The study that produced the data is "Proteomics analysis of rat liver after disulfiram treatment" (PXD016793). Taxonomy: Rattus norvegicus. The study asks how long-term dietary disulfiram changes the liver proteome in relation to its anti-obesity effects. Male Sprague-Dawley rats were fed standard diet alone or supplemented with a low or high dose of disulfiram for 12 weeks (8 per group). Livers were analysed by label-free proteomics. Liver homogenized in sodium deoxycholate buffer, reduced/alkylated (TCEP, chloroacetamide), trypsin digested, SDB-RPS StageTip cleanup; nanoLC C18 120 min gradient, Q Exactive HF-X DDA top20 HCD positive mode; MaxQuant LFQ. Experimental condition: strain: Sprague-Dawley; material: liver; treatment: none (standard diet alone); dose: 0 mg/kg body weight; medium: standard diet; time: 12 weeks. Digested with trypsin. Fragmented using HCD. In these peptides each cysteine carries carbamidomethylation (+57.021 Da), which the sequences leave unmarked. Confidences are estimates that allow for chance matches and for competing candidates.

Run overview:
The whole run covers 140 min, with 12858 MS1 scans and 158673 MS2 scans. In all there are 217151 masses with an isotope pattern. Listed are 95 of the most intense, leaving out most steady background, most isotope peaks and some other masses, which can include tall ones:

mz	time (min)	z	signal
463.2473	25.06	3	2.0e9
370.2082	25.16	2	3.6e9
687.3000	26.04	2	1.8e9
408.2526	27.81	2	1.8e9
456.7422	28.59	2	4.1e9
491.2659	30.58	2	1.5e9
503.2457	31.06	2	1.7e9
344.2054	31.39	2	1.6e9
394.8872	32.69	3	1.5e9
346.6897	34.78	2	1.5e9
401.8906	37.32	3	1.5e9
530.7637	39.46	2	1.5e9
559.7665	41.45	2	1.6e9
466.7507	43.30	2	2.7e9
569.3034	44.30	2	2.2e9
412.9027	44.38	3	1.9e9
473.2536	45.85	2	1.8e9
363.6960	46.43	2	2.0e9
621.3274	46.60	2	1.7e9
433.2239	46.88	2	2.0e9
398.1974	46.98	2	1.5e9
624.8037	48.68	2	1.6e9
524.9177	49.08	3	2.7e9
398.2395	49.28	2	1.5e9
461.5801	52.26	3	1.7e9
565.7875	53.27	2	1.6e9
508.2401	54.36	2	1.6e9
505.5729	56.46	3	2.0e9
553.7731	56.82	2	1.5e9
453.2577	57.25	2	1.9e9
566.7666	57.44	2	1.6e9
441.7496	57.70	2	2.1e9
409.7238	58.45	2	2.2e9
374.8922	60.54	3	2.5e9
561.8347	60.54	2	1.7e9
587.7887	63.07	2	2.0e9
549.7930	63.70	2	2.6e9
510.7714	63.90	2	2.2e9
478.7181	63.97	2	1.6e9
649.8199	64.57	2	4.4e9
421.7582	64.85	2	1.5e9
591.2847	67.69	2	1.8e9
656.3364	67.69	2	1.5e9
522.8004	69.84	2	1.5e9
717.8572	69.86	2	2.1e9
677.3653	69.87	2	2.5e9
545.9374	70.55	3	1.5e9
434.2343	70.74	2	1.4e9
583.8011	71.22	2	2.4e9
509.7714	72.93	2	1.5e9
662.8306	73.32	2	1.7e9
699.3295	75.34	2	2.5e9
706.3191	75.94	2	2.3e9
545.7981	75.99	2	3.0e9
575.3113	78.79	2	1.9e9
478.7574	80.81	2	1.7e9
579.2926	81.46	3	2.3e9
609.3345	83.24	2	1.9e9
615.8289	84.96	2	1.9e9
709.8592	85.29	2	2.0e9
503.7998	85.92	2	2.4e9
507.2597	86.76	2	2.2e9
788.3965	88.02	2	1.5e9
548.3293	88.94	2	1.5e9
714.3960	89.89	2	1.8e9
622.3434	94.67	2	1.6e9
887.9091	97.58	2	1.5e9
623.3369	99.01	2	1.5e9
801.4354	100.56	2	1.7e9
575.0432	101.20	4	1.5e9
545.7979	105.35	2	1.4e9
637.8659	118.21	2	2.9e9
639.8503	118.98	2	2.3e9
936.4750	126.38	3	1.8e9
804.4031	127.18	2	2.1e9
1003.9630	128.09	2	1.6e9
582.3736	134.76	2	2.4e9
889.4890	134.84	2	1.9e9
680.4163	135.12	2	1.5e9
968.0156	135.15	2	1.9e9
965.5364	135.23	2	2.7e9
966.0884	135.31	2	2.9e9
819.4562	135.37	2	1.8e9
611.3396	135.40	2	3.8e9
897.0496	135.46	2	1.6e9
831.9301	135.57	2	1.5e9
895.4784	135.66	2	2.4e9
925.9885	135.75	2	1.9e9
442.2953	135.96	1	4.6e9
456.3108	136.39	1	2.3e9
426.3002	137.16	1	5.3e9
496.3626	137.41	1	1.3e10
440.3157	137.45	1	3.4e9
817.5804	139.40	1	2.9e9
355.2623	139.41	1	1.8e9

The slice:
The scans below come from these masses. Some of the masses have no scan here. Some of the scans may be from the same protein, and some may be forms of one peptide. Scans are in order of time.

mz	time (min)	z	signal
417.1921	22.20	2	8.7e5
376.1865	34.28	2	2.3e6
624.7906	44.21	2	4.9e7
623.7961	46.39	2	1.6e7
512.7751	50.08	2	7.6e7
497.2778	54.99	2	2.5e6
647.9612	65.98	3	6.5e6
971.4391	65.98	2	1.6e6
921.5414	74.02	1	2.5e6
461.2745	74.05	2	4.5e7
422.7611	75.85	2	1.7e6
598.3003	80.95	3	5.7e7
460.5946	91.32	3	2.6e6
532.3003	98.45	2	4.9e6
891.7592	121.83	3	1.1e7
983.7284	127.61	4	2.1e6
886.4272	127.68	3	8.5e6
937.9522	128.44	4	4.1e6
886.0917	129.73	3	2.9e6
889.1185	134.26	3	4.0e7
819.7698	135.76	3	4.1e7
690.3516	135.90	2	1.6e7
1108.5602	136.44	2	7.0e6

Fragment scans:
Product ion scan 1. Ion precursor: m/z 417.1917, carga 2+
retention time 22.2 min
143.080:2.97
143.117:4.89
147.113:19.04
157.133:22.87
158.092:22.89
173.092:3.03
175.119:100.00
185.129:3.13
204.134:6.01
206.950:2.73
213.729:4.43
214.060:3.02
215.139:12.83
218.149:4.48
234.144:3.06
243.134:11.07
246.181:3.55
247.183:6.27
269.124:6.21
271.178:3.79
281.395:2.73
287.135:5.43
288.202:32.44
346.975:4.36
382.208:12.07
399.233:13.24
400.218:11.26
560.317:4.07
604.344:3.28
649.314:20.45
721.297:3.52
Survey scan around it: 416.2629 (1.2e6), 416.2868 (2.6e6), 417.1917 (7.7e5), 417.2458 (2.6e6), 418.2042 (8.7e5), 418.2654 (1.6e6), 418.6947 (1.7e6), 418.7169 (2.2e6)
Fragment matches: no ion series assigned
Peptide candidates: unassigned

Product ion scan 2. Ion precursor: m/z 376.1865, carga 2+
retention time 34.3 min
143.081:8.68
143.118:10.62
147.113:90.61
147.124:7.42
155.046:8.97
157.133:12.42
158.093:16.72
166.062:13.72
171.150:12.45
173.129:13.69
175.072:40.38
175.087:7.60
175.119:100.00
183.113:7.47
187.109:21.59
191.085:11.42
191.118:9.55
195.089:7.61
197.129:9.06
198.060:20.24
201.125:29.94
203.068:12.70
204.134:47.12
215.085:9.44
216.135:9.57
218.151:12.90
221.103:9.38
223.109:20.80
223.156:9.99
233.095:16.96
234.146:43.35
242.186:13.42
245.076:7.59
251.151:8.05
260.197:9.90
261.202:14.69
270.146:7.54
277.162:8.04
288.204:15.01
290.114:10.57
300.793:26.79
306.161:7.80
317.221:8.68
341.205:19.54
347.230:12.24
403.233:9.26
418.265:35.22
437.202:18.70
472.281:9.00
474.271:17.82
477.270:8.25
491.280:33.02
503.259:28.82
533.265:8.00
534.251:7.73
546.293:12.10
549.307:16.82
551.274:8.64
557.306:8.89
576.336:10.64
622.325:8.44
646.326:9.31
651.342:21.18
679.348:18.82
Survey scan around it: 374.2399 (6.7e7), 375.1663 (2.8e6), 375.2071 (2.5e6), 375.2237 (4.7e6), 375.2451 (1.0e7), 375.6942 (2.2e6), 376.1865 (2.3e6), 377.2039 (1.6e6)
Fragment matches:
y1+: 147.113
y2+: 234.146
y3+: 347.230
y4+: 418.265
y5+: 549.307
b2+: 203.068
y2-H2O+: 216.135
y4-NH3++: 201.125
a2+: 175.072
Peptide candidates:
1. DSMALSK (probable, 95%)

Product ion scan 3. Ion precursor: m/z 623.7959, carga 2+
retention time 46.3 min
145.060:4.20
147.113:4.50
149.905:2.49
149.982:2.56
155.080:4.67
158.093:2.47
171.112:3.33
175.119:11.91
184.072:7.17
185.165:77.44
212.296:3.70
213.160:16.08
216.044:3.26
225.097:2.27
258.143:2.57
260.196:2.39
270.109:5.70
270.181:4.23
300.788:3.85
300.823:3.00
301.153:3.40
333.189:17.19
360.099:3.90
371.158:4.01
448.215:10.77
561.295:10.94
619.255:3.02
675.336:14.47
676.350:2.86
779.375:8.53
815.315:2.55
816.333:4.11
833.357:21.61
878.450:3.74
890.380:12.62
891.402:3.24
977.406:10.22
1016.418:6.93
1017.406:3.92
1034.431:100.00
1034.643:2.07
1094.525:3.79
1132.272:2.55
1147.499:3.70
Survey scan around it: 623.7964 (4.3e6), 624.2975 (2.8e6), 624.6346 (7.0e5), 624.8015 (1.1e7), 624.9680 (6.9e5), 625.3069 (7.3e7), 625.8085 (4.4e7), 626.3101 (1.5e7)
Fragment matches: no ion series assigned
Peptide candidates: no peptide assigned

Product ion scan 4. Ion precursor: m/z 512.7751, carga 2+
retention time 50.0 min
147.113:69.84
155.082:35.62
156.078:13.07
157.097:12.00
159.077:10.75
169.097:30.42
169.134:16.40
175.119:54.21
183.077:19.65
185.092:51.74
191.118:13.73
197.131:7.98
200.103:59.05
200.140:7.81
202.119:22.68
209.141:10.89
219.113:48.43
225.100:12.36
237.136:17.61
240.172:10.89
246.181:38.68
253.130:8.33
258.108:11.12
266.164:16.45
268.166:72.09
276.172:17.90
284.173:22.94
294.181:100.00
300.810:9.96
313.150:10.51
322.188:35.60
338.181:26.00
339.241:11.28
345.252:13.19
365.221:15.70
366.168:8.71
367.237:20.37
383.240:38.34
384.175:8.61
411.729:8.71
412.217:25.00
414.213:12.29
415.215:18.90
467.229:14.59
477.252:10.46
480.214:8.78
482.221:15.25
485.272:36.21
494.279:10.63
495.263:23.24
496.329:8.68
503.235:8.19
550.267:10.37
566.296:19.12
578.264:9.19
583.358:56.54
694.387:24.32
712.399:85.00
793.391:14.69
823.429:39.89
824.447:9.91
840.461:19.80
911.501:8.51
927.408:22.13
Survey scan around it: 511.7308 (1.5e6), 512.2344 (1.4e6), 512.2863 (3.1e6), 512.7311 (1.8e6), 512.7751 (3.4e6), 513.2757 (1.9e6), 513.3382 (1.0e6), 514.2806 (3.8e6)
Fragment matches:
y1+: 147.113
y2+: 246.181
y3+: 383.240
y4+: 496.329
y5+: 583.358
y6+: 712.399
y7+: 840.461
y8+: 911.501
b2+: 185.092
b3+: 313.150
y6-H2O+: 694.387
y7-NH3+: 823.429
y7-H2O++: 411.729
y7-NH3++: 412.217
a2+: 157.097
internal-SLH: 338.181
Peptide candidates:
1. [Acetyl]-AAQESLHVK (confident, 99%)

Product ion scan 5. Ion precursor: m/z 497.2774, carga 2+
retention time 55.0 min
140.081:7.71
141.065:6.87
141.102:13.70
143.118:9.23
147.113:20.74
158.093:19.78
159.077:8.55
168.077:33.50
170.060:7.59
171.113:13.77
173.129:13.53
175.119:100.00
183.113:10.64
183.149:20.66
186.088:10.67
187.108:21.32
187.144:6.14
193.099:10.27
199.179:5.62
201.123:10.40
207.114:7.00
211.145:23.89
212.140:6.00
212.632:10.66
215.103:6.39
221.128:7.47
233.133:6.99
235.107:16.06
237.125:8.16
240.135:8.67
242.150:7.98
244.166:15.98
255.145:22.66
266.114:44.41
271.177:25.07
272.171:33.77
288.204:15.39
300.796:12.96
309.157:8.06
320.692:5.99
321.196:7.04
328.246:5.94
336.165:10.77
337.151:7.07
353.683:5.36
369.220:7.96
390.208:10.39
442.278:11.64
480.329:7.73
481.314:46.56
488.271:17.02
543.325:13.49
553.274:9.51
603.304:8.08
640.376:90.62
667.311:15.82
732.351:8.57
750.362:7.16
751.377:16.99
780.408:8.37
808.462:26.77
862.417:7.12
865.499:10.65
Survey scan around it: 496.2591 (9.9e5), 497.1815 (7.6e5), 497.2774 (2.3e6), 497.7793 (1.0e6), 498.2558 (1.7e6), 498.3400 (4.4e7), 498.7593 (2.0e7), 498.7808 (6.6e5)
Fragment matches:
y1+: 175.119
y2+: 272.171
y4+: 442.278
y5+: 543.325
y6+: 640.376
y6++: 320.692
y8+: 808.462
b2+: 186.088
b2-H2O+: 168.077
b3-NH3+: 266.114
b4-H2O+: 336.165
b4-NH3+: 337.151
a2+: 158.093
a3+: 255.145
parent-H2O++: 488.271
internal-TG-H2O: 141.065
internal-GL-CO: 143.118
internal-TG: 159.077
internal-GL: 171.113
internal-LP-CO: 183.149
internal-LP: 211.145
Peptide candidates:
1. QGPAPTGLPR (confident, 99%)

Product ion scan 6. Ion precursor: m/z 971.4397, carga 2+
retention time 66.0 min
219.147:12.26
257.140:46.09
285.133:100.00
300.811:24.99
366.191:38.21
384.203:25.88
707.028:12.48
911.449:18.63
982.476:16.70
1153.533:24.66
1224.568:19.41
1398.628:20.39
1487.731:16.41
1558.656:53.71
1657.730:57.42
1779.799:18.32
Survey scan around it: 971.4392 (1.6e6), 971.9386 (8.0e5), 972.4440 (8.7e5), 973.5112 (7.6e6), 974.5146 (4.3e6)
Fragment matches:
y9+: 911.449
y10+: 982.476
y12+: 1153.533
y13+: 1224.568
y15+: 1398.628
y16+: 1558.656
y17+: 1657.730
b2+: 285.133
b3+: 384.203
b3-H2O+: 366.191
a2+: 257.140
Peptide candidates:
1. HFVCSSAGNAGMATAYAAR (probable, 90%)

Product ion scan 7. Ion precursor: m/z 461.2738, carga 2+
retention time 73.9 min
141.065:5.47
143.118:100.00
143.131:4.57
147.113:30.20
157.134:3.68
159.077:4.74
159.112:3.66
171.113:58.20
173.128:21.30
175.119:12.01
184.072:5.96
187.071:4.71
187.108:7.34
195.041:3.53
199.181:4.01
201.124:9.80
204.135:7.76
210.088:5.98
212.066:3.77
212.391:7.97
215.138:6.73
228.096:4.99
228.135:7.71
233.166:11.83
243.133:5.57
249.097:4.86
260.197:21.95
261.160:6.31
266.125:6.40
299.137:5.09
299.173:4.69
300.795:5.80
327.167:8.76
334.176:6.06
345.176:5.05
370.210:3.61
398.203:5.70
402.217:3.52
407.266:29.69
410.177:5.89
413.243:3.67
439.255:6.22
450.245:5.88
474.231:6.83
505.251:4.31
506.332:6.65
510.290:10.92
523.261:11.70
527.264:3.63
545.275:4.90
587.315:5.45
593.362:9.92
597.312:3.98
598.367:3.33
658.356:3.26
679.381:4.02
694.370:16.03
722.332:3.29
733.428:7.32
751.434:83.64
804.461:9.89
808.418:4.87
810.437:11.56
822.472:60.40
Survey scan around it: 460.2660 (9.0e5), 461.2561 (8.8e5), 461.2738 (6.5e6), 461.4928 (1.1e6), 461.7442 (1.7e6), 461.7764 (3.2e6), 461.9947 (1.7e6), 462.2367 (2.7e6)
Fragment matches:
y1+: 147.113
y2+: 260.197
y3+: 407.266
y4+: 506.332
y5+: 593.362
y7+: 751.434
y8+: 822.472
b2+: 171.113
b3+: 228.135
y7-H2O+: 733.428
y8-H2O+: 804.461
b5-H2O+: 398.203
a2+: 143.118
internal-GT-H2O: 141.065
internal-GT: 159.077
internal-SV-CO: 159.112
internal-SV: 187.108
internal-FL-CO: 233.166
internal-FL: 261.160
internal-SVF: 334.176
internal-GTSV: 345.176
Peptide candidates:
1. VAGTSVFLK (confident, 99%)

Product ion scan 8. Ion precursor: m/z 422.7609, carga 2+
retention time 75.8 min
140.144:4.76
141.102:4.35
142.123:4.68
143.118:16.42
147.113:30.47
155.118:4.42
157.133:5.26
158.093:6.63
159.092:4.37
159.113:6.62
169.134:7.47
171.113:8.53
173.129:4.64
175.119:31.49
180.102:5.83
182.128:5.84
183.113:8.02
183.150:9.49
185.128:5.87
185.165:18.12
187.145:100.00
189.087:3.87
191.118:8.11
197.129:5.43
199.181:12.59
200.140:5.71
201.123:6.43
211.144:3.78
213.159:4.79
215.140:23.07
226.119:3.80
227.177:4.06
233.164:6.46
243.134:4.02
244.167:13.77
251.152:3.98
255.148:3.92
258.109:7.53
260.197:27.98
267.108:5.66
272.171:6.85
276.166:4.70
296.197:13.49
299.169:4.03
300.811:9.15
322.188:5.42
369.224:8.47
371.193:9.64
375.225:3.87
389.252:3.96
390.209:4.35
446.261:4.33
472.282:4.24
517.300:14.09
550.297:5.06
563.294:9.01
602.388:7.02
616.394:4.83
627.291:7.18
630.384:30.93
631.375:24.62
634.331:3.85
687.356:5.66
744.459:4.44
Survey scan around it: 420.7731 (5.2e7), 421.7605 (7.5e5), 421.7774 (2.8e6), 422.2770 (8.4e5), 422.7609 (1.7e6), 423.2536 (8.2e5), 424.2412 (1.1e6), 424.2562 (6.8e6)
Fragment matches:
y1+: 147.113
y2+: 260.197
y3+: 375.225
y4+: 446.261
y5+: 517.300
y6+: 630.384
b2+: 215.140
b2-H2O+: 197.129
a2+: 187.145
internal-AAD: 258.109
internal-LAAD: 371.193
Peptide candidates:
1. TLLAADLK (confident, 99%)

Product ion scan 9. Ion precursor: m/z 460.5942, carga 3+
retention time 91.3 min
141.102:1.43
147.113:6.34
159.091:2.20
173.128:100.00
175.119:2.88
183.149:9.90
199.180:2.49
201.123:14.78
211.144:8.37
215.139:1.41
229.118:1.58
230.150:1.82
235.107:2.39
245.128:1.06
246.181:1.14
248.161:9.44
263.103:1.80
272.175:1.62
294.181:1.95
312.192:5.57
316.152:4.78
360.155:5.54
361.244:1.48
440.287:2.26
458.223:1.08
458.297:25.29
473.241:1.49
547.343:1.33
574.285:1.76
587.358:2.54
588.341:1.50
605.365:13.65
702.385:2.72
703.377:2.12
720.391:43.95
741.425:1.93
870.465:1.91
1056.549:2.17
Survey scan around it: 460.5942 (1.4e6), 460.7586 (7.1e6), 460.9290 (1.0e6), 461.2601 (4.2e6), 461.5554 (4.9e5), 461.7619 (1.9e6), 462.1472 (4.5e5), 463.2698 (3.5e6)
Fragment matches:
y1+: 147.113
y2+: 246.181
y5+: 547.343
y7+: 741.425
y8+: 870.465
y9+: 1056.549
b2+: 211.144
y4-NH3++: 215.139
a2+: 183.149
immonium W: 159.091
Peptide candidates:
1. PLIWEGHTSLVK (probable, 90%)

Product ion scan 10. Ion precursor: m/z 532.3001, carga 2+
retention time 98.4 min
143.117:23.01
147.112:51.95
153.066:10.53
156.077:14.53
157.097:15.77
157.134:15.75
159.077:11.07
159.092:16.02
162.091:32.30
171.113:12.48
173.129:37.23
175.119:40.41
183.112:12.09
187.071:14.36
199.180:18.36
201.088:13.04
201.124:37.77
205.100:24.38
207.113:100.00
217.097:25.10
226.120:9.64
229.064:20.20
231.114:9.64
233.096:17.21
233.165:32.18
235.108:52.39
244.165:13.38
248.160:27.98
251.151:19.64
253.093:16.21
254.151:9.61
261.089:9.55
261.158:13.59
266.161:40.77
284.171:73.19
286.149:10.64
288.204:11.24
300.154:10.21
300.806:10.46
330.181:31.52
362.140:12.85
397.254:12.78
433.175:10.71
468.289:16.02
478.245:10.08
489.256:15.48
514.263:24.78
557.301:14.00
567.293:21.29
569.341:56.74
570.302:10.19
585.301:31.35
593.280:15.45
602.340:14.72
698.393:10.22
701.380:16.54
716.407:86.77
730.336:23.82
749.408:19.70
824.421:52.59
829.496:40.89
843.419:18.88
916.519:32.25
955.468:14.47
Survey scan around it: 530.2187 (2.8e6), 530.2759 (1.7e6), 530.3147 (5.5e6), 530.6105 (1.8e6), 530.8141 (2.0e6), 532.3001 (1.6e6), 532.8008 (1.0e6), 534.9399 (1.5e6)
Fragment matches:
y1+: 147.112
y2+: 284.171
y3+: 397.254
y4+: 468.289
y5+: 569.341
y6+: 716.407
y7+: 829.496
y8+: 916.519
b2+: 235.108
y2-H2O+: 266.161
y6-H2O+: 698.393
b2-H2O+: 217.097
b3-H2O+: 330.181
a2+: 207.113
Peptide candidates:
1. FSLFTAIHK (confident, 99%)

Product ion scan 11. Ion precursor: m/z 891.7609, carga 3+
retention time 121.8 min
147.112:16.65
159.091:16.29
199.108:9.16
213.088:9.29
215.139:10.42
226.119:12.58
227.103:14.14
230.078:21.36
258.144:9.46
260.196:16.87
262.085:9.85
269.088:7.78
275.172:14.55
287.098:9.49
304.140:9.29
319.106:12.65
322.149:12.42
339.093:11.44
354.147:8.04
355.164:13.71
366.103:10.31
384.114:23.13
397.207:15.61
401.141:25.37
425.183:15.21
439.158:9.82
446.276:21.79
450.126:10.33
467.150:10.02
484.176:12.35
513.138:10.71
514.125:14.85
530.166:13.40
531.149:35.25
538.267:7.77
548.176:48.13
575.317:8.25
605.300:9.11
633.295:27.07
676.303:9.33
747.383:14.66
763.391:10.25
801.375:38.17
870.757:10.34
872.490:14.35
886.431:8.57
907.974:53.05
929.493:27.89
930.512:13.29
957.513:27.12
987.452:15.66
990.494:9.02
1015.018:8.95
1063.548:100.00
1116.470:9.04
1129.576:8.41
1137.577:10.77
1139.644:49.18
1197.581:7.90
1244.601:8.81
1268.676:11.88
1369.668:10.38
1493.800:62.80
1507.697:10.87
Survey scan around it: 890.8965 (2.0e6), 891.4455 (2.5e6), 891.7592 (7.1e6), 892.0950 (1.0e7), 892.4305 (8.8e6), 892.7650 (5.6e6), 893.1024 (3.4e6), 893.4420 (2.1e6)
Fragment matches:
y1+: 147.112
y2+: 260.196
y3+: 446.276
y4+: 575.317
y7+: 872.490
y10+: 1139.644
y11+: 1268.676
y13+: 1493.800
y16++: 907.974
y17++: 957.513
y18++: 1015.018
y19++: 1063.548
b2+: 230.078
b3+: 287.098
b4+: 401.141
b5+: 548.176
b3-H2O+: 269.088
b4-NH3+: 384.114
b5-CH4SO+: 484.176
b5-H2O+: 530.166
b5-NH3+: 531.149
b11-CH4SO+: 1116.470
internal-EP-CO: 199.108
internal-PD: 213.088
internal-PQ: 226.119
internal-EP: 227.103
internal-NM[Oxidation]: 262.085
internal-PSH-H2O: 304.140
internal-GNM[Oxidation]: 319.106
internal-PSH: 322.149
internal-EPLG: 397.207
internal-PDVPSH: 633.295
internal-PSHPQE: 676.303
immonium W: 159.091
Peptide candidates:
1. DNGNM[Oxidation]PDVPSHPQEPLGPSLEWLK (possible, 50%)
2. DNGNM[Oxidation]PDVPSHPQEPLGPSLEWIK (possible, 50%)

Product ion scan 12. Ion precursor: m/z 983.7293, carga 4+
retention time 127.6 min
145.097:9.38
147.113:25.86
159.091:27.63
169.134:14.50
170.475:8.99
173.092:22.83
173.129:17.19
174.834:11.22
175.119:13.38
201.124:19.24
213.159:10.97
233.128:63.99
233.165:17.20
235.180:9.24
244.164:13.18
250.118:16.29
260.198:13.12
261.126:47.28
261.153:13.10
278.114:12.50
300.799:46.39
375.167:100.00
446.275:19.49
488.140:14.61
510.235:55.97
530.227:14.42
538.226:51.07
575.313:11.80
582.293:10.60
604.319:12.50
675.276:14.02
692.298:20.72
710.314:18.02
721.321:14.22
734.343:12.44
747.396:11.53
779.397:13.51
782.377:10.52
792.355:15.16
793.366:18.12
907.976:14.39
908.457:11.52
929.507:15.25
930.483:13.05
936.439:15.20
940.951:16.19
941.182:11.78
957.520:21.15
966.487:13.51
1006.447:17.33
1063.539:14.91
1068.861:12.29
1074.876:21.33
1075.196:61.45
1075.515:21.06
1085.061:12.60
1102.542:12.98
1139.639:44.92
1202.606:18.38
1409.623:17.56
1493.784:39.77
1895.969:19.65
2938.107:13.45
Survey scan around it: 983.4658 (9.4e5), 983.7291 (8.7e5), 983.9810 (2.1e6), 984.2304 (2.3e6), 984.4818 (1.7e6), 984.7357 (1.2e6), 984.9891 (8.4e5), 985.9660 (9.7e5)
Fragment matches:
y1+: 147.113
y2+: 260.198
y3+: 446.275
y4+: 575.313
y8+: 929.507
y10+: 1139.639
y13+: 1493.784
y13++: 747.396
y16++: 907.976
y17++: 957.520
y19++: 1063.539
y29+++: 1074.876
b2+: 173.092
b6+: 710.314
b10+: 1102.542
y17-H2O+: 1895.969
b5-NH3+: 530.227
b6-H2O+: 692.298
a2+: 145.097
internal-PYN: 375.167
internal-PYNY: 538.226
immonium W: 159.091
Peptide candidates:
1. ATPYNYPVPVRDN[Deamidated]GNM[Oxidation]PDVPSHPQEPLGPSLEWLK (likely, 70%)
2. ATPYNYPVPVRDNGN[Deamidated]M[Oxidation]PDVPSHPQEPLGPSLEWLK (unlikely, 15%)

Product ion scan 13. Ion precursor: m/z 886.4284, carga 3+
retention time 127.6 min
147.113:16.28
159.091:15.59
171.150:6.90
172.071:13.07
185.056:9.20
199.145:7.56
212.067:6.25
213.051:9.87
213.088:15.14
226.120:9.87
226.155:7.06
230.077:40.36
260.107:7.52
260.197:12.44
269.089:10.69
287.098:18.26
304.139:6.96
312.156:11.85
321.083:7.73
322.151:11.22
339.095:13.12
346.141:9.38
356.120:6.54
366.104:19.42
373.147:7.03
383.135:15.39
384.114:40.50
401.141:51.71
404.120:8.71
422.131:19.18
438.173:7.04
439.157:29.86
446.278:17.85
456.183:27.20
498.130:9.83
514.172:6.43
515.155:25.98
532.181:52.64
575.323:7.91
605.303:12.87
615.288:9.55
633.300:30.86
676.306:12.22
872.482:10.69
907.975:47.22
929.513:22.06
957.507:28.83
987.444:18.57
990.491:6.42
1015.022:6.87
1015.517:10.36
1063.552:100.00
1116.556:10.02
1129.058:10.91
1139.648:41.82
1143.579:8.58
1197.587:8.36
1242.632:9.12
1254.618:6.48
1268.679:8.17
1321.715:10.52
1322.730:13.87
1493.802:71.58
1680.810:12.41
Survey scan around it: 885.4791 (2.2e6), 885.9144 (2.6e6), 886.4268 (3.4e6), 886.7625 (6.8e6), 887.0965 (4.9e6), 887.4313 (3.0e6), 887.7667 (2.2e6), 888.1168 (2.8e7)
Fragment matches:
y1+: 147.113
y2+: 260.197
y3+: 446.278
y4+: 575.323
y7+: 872.482
y8+: 929.513
y10+: 1139.648
y11+: 1268.679
y13+: 1493.802
y16++: 907.975
y17++: 957.507
y18++: 1015.022
y19++: 1063.552
y20++: 1129.058
b2+: 230.077
b3+: 287.098
b4+: 401.141
b5+: 532.181
b2-H2O+: 212.067
b2-NH3+: 213.051
b3-H2O+: 269.089
b4-H2O+: 383.135
b4-NH3+: 384.114
b5-H2O+: 514.172
b5-NH3+: 515.155
a4+: 373.147
internal-NG: 172.071
internal-PD: 213.088
internal-PQ: 226.120
internal-PSH-H2O: 304.139
internal-PDV: 312.156
internal-PSH: 322.151
internal-PDVPSH: 633.300
internal-PSHPQE: 676.306
immonium W: 159.091
y18++ isotope: 1015.517
Peptide candidates:
1. DNGNMPDVPSHPQEPLGPSLEWLK (possible, 50%)
2. DNGNMPDVPSHPQEPLGPSLEWIK (possible, 50%)

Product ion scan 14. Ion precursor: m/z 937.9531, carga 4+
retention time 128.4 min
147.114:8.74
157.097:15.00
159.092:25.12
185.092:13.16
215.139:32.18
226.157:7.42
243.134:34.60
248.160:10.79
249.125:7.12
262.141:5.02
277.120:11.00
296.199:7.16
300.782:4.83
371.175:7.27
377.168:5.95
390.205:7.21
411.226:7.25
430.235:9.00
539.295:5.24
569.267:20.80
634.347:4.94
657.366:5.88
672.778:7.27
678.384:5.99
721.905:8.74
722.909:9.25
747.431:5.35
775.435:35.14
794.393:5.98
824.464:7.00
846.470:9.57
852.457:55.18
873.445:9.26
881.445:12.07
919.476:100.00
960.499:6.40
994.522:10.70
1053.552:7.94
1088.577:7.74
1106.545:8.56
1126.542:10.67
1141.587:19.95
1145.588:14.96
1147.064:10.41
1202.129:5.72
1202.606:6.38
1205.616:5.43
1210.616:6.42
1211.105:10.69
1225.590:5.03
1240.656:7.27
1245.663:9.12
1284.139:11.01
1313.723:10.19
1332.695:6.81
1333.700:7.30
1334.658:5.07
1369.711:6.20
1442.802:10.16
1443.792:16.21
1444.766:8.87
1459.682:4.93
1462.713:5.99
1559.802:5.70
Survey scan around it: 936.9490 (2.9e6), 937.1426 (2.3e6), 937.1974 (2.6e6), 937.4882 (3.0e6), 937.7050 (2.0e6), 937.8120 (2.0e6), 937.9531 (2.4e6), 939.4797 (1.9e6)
Fragment matches: no ion series assigned
Peptide candidates: unassigned

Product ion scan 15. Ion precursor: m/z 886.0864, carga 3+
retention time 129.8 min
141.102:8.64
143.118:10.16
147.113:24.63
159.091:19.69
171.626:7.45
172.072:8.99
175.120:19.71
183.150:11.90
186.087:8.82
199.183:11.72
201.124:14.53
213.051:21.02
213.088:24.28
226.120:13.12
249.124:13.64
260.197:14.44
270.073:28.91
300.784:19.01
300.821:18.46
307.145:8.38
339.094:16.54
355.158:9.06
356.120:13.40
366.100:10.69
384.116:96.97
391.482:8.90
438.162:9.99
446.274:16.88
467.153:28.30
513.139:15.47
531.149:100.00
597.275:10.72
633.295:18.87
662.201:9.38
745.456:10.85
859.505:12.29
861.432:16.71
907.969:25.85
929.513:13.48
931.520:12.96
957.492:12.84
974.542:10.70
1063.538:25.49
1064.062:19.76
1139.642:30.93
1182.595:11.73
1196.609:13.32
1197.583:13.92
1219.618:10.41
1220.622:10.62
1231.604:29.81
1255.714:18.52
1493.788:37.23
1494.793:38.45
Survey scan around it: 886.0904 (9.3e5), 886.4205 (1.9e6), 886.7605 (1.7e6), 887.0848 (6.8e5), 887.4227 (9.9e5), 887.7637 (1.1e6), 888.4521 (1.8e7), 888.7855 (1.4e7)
Fragment matches:
y1+: 147.113
y2+: 260.197
y3+: 446.274
y8+: 929.513
y10+: 1139.642
y13+: 1493.788
y16++: 907.969
y17++: 957.492
y19++: 1063.538
b2+: 213.051
b3+: 270.073
b4+: 384.116
b5+: 531.149
b4-H2O+: 366.100
b5-CH4SO+: 467.153
b5-H2O+: 513.139
a4+: 356.120
internal-GN: 172.072
internal-SL: 201.124
internal-PD: 213.088
internal-PQ: 226.120
internal-PQE: 355.158
internal-PDVPSH: 633.295
immonium W: 159.091
y13+ isotope: 1494.793
Peptide candidates:
1. DN[Ammonia-loss]GNM[Oxidation]PDVPSHPQEPLGPSLEWLK (unlikely, 35%)
2. DN[Ammonia-loss]GNM[Oxidation]PDVPSHPQEPLGPSLEWIK (unlikely, 35%)

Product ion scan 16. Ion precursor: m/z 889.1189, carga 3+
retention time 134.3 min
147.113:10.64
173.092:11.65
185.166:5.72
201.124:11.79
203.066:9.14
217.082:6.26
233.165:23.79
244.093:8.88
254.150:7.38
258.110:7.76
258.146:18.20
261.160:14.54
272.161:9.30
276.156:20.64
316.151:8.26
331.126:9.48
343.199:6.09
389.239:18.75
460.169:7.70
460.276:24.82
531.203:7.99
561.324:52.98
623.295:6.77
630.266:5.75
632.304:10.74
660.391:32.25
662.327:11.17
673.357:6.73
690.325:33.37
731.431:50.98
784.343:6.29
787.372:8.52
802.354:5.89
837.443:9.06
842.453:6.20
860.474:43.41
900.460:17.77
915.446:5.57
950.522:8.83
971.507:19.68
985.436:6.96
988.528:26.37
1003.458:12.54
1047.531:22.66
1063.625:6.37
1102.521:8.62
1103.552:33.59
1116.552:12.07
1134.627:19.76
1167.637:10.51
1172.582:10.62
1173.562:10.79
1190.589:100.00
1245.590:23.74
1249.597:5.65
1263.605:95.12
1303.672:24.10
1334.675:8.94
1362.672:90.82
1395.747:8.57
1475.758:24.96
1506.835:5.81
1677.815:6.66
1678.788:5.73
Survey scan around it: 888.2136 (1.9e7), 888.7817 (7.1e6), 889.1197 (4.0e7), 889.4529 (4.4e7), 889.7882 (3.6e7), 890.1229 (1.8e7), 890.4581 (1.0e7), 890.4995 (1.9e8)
Fragment matches:
y1+: 147.113
y2+: 276.156
y3+: 389.239
y4+: 460.276
y5+: 561.324
y6+: 660.391
y7+: 731.431
y8+: 860.474
y9+: 988.528
y10+: 1103.552
y11+: 1190.589
y12+: 1303.672
b2+: 261.160
b5+: 690.325
b6+: 787.372
b7+: 900.460
b8+: 1047.531
b10+: 1263.605
b10++: 632.304
b11+: 1362.672
b12+: 1475.758
b14+: 1677.815
y2-H2O+: 258.146
y5-H2O++: 272.161
y8-H2O+: 842.453
y9-NH3+: 971.507
y11-H2O+: 1172.582
y11-NH3+: 1173.562
b9-H2O+: 1116.552
b10-H2O+: 1245.590
b10-H2O++: 623.295
a2+: 233.165
a5+: 662.327
a11+: 1334.675
internal-TA: 173.092
internal-IS: 201.124
internal-SD: 203.066
internal-SE: 217.082
internal-DQ: 244.093
internal-QE: 258.110
internal-SEV: 316.151
internal-SDQ: 331.126
internal-AVTA: 343.199
internal-SDQE: 460.169
internal-PIFSEV: 673.357
Peptide candidates:
1. LFYEHPIFSEVISDQEAVTAIEK (confident, 99%)

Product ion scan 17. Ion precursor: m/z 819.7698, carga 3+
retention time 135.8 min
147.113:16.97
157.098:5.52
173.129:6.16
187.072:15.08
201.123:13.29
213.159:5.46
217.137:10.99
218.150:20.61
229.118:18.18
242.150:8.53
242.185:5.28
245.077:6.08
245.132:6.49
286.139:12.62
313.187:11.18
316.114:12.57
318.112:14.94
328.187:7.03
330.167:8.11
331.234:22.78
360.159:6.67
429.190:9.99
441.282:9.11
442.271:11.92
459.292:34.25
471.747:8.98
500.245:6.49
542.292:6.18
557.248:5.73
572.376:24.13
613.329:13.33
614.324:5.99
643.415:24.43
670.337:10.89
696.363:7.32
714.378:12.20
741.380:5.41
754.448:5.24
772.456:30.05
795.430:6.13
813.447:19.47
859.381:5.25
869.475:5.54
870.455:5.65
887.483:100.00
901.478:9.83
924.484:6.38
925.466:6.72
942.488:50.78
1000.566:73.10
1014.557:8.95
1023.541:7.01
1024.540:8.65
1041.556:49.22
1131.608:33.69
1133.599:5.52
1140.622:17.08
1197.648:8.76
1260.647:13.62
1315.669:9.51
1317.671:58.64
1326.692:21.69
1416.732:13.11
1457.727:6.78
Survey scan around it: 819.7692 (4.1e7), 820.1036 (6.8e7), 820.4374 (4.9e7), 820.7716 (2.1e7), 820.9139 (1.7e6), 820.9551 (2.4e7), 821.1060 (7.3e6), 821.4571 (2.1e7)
Fragment matches:
y1+: 147.113
y2+: 218.150
y3+: 331.234
y4+: 459.292
y5+: 572.376
y6+: 643.415
y7+: 772.456
y8+: 887.483
y9+: 1000.566
y10+: 1131.608
y11+: 1260.647
y12+: 1317.671
y13+: 1416.732
b2+: 242.185
b5+: 542.292
b6+: 613.329
b7+: 714.378
b8+: 813.447
b9+: 942.488
b9++: 471.747
b10+: 1041.556
b11+: 1140.622
b12+: 1197.648
b13+: 1326.692
b14+: 1457.727
y2-NH3+: 201.123
y4-H2O+: 441.282
y7-H2O+: 754.448
y8-H2O+: 869.475
y8-NH3+: 870.455
b7-H2O+: 696.363
b8-H2O+: 795.430
b9-H2O+: 924.484
b9-NH3+: 925.466
b10-H2O+: 1023.541
b10-NH3+: 1024.540
internal-VG: 157.098
internal-EG: 187.072
internal-ML-CO: 217.137
internal-VE: 229.118
internal-IQ: 242.150
internal-DE: 245.077
internal-ML: 245.132
internal-VGE: 286.139
internal-AIQ: 313.187
internal-DEA: 316.114
internal-GEM: 318.112
internal-VEV: 328.187
internal-TVE: 330.167
internal-MLD: 360.159
Peptide candidates:
1. LKNEGATVEVVGEMLDEAIQLAK (confident, 99%)

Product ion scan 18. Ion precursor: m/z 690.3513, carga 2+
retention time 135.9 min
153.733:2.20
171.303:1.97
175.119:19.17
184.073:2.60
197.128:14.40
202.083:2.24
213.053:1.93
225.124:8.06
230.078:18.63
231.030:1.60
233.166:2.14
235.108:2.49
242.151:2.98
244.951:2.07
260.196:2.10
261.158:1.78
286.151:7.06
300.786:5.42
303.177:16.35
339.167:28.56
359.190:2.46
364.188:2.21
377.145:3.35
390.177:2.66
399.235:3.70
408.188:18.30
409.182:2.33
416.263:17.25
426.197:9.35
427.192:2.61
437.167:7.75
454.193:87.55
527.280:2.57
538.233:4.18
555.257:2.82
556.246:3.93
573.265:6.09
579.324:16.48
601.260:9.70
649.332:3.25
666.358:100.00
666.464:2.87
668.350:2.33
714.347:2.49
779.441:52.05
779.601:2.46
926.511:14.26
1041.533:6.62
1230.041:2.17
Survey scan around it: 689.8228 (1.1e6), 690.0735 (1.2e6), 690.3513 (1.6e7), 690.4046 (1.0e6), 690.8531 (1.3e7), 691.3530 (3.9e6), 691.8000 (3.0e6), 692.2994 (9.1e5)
Fragment matches:
y1+: 175.119
y3+: 303.177
y7+: 714.347
b2+: 225.124
b7+: 666.358
y3-NH3+: 286.151
b7-NH3+: 649.332
a2+: 197.128
Peptide candidates:
1. [Gln->pyro-Glu]-QLLEAGADPQAAGR (unlikely, 35%)

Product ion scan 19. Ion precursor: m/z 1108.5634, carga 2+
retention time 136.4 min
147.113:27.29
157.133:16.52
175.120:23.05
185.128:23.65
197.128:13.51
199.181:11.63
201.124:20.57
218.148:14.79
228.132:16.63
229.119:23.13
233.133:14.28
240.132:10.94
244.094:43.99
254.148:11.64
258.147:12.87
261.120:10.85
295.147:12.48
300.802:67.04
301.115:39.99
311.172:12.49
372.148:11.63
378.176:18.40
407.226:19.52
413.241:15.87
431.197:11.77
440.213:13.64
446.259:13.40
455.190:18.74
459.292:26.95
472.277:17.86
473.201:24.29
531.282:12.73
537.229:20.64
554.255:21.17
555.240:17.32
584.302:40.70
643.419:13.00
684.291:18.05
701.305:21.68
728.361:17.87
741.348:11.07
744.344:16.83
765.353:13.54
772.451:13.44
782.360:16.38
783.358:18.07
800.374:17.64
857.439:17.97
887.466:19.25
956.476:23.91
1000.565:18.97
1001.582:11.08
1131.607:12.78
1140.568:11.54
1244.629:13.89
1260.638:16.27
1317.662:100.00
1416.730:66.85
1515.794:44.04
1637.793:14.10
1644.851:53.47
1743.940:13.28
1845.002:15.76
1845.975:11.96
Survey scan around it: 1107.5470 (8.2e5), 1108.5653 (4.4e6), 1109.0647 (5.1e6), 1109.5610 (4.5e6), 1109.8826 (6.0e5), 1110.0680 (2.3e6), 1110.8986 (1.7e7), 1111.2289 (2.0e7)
Compared with scan 17, the neutral mass is about 241.18 Da lighter. The peaks in common include scan 17's y6+, y7+, y8+, y9+, y10+, y11+, y12+ and y13+. Shifted by that mass: that scan's b5+ to 301.115 (b3+ here), b6+ to 372.148 (b4+ here), b7+ to 473.201 (b5+ here), b9+ to 701.305 (b7+ here), b10+ to 800.374 (b8+ here).
Fragment matches:
y1+: 147.113
y2+: 218.148
y4+: 459.292
y6+: 643.419
y7+: 772.451
y8+: 887.466
y9+: 1000.565
y10+: 1131.607
y11+: 1260.638
y12+: 1317.662
y13+: 1416.730
y14+: 1515.794
y15+: 1644.851
y16+: 1743.940
y17+: 1845.002
b2+: 244.094
b3+: 301.115
b4+: 372.148
b5+: 473.201
b7+: 701.305
b8+: 800.374
b10+: 956.476
y2-NH3+: 201.124
b5-H2O+: 455.190
b6-H2O+: 554.255
b6-NH3+: 555.240
b7-NH3+: 684.291
b8-H2O+: 782.360
b8-NH3+: 783.358
internal-AI-CO: 157.133
internal-AI: 185.128
internal-VE: 229.119
internal-GEML: 431.197
Peptide candidates:
1. NEGATVEVVGEMLDEAIQLAK (confident, 99%)

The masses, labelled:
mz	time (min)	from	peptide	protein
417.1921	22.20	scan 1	unknown	-
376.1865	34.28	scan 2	DSMALSK	Sds
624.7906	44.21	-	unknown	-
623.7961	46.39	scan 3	unknown	-
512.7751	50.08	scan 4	[Acetyl]-AAQESLHVK	Sds
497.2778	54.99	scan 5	QGPAPTGLPR	Cdc42bpb
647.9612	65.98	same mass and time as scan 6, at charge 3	HFVCSSAGNAGMATAYAAR	a variant or close relative of Sds
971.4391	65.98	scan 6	HFVCSSAGNAGMATAYAAR	a variant or close relative of Sds
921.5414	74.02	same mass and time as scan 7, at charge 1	VAGTSVFLK	Sds
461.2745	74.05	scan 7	VAGTSVFLK	Sds
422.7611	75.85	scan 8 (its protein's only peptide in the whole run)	TLLAADLK	Slc26a11 (rests on one peptide)
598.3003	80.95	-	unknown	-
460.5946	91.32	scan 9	PLIWEGHTSLVK	Sds
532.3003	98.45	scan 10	FSLFTAIHK	Gmpr2
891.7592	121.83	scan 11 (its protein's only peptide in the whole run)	DNGNM[Oxidation]PDVPSHPQEPLGPSLEWLK (I or L uncertain)	Ndufa3 (rests on one peptide)
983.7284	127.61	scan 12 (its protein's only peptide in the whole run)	ATPYNYPVPVRDN[Deamidated]GNM[Oxidation]PDVPSHPQEPLGPSLEWLK (uncertain)	Ndufa3 (rests on one peptide)
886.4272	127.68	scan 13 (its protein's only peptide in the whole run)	DNGNMPDVPSHPQEPLGPSLEWLK (I or L uncertain)	Ndufa3 (rests on one peptide)
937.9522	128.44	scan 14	unknown	-
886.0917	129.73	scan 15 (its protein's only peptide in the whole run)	DN[Ammonia-loss]GNM[Oxidation]PDVPSHPQEPLGPSLEWLK (only a guess)	Ndufa3, if the peptide is right (rests on one peptide)
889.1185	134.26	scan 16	LFYEHPIFSEVISDQEAVTAIEK	Sds
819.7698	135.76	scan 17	LKNEGATVEVVGEMLDEAIQLAK	Sds
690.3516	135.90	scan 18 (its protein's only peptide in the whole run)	[Gln->pyro-Glu]-QLLEAGADPQAAGR (only a guess)	Asb16, if the peptide is right (rests on one peptide)
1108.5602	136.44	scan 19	NEGATVEVVGEMLDEAIQLAK	Sds

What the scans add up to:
- Scans 2, 4, 6, 7, 9, 16, 17 and 19: 8 peptides of L-serine dehydratase/L-threonine deaminase (Sds, P09367) or of its close relatives.
- Scans 11, 12 and 13: 2 peptides of NADH dehydrogenase [ubiquinone] 1 alpha subcomplex subunit 3 (Ndufa3, A0ABK0M3U7). These scans cover residues 72-106 of its 108 residues. Scan 15 may belong here too.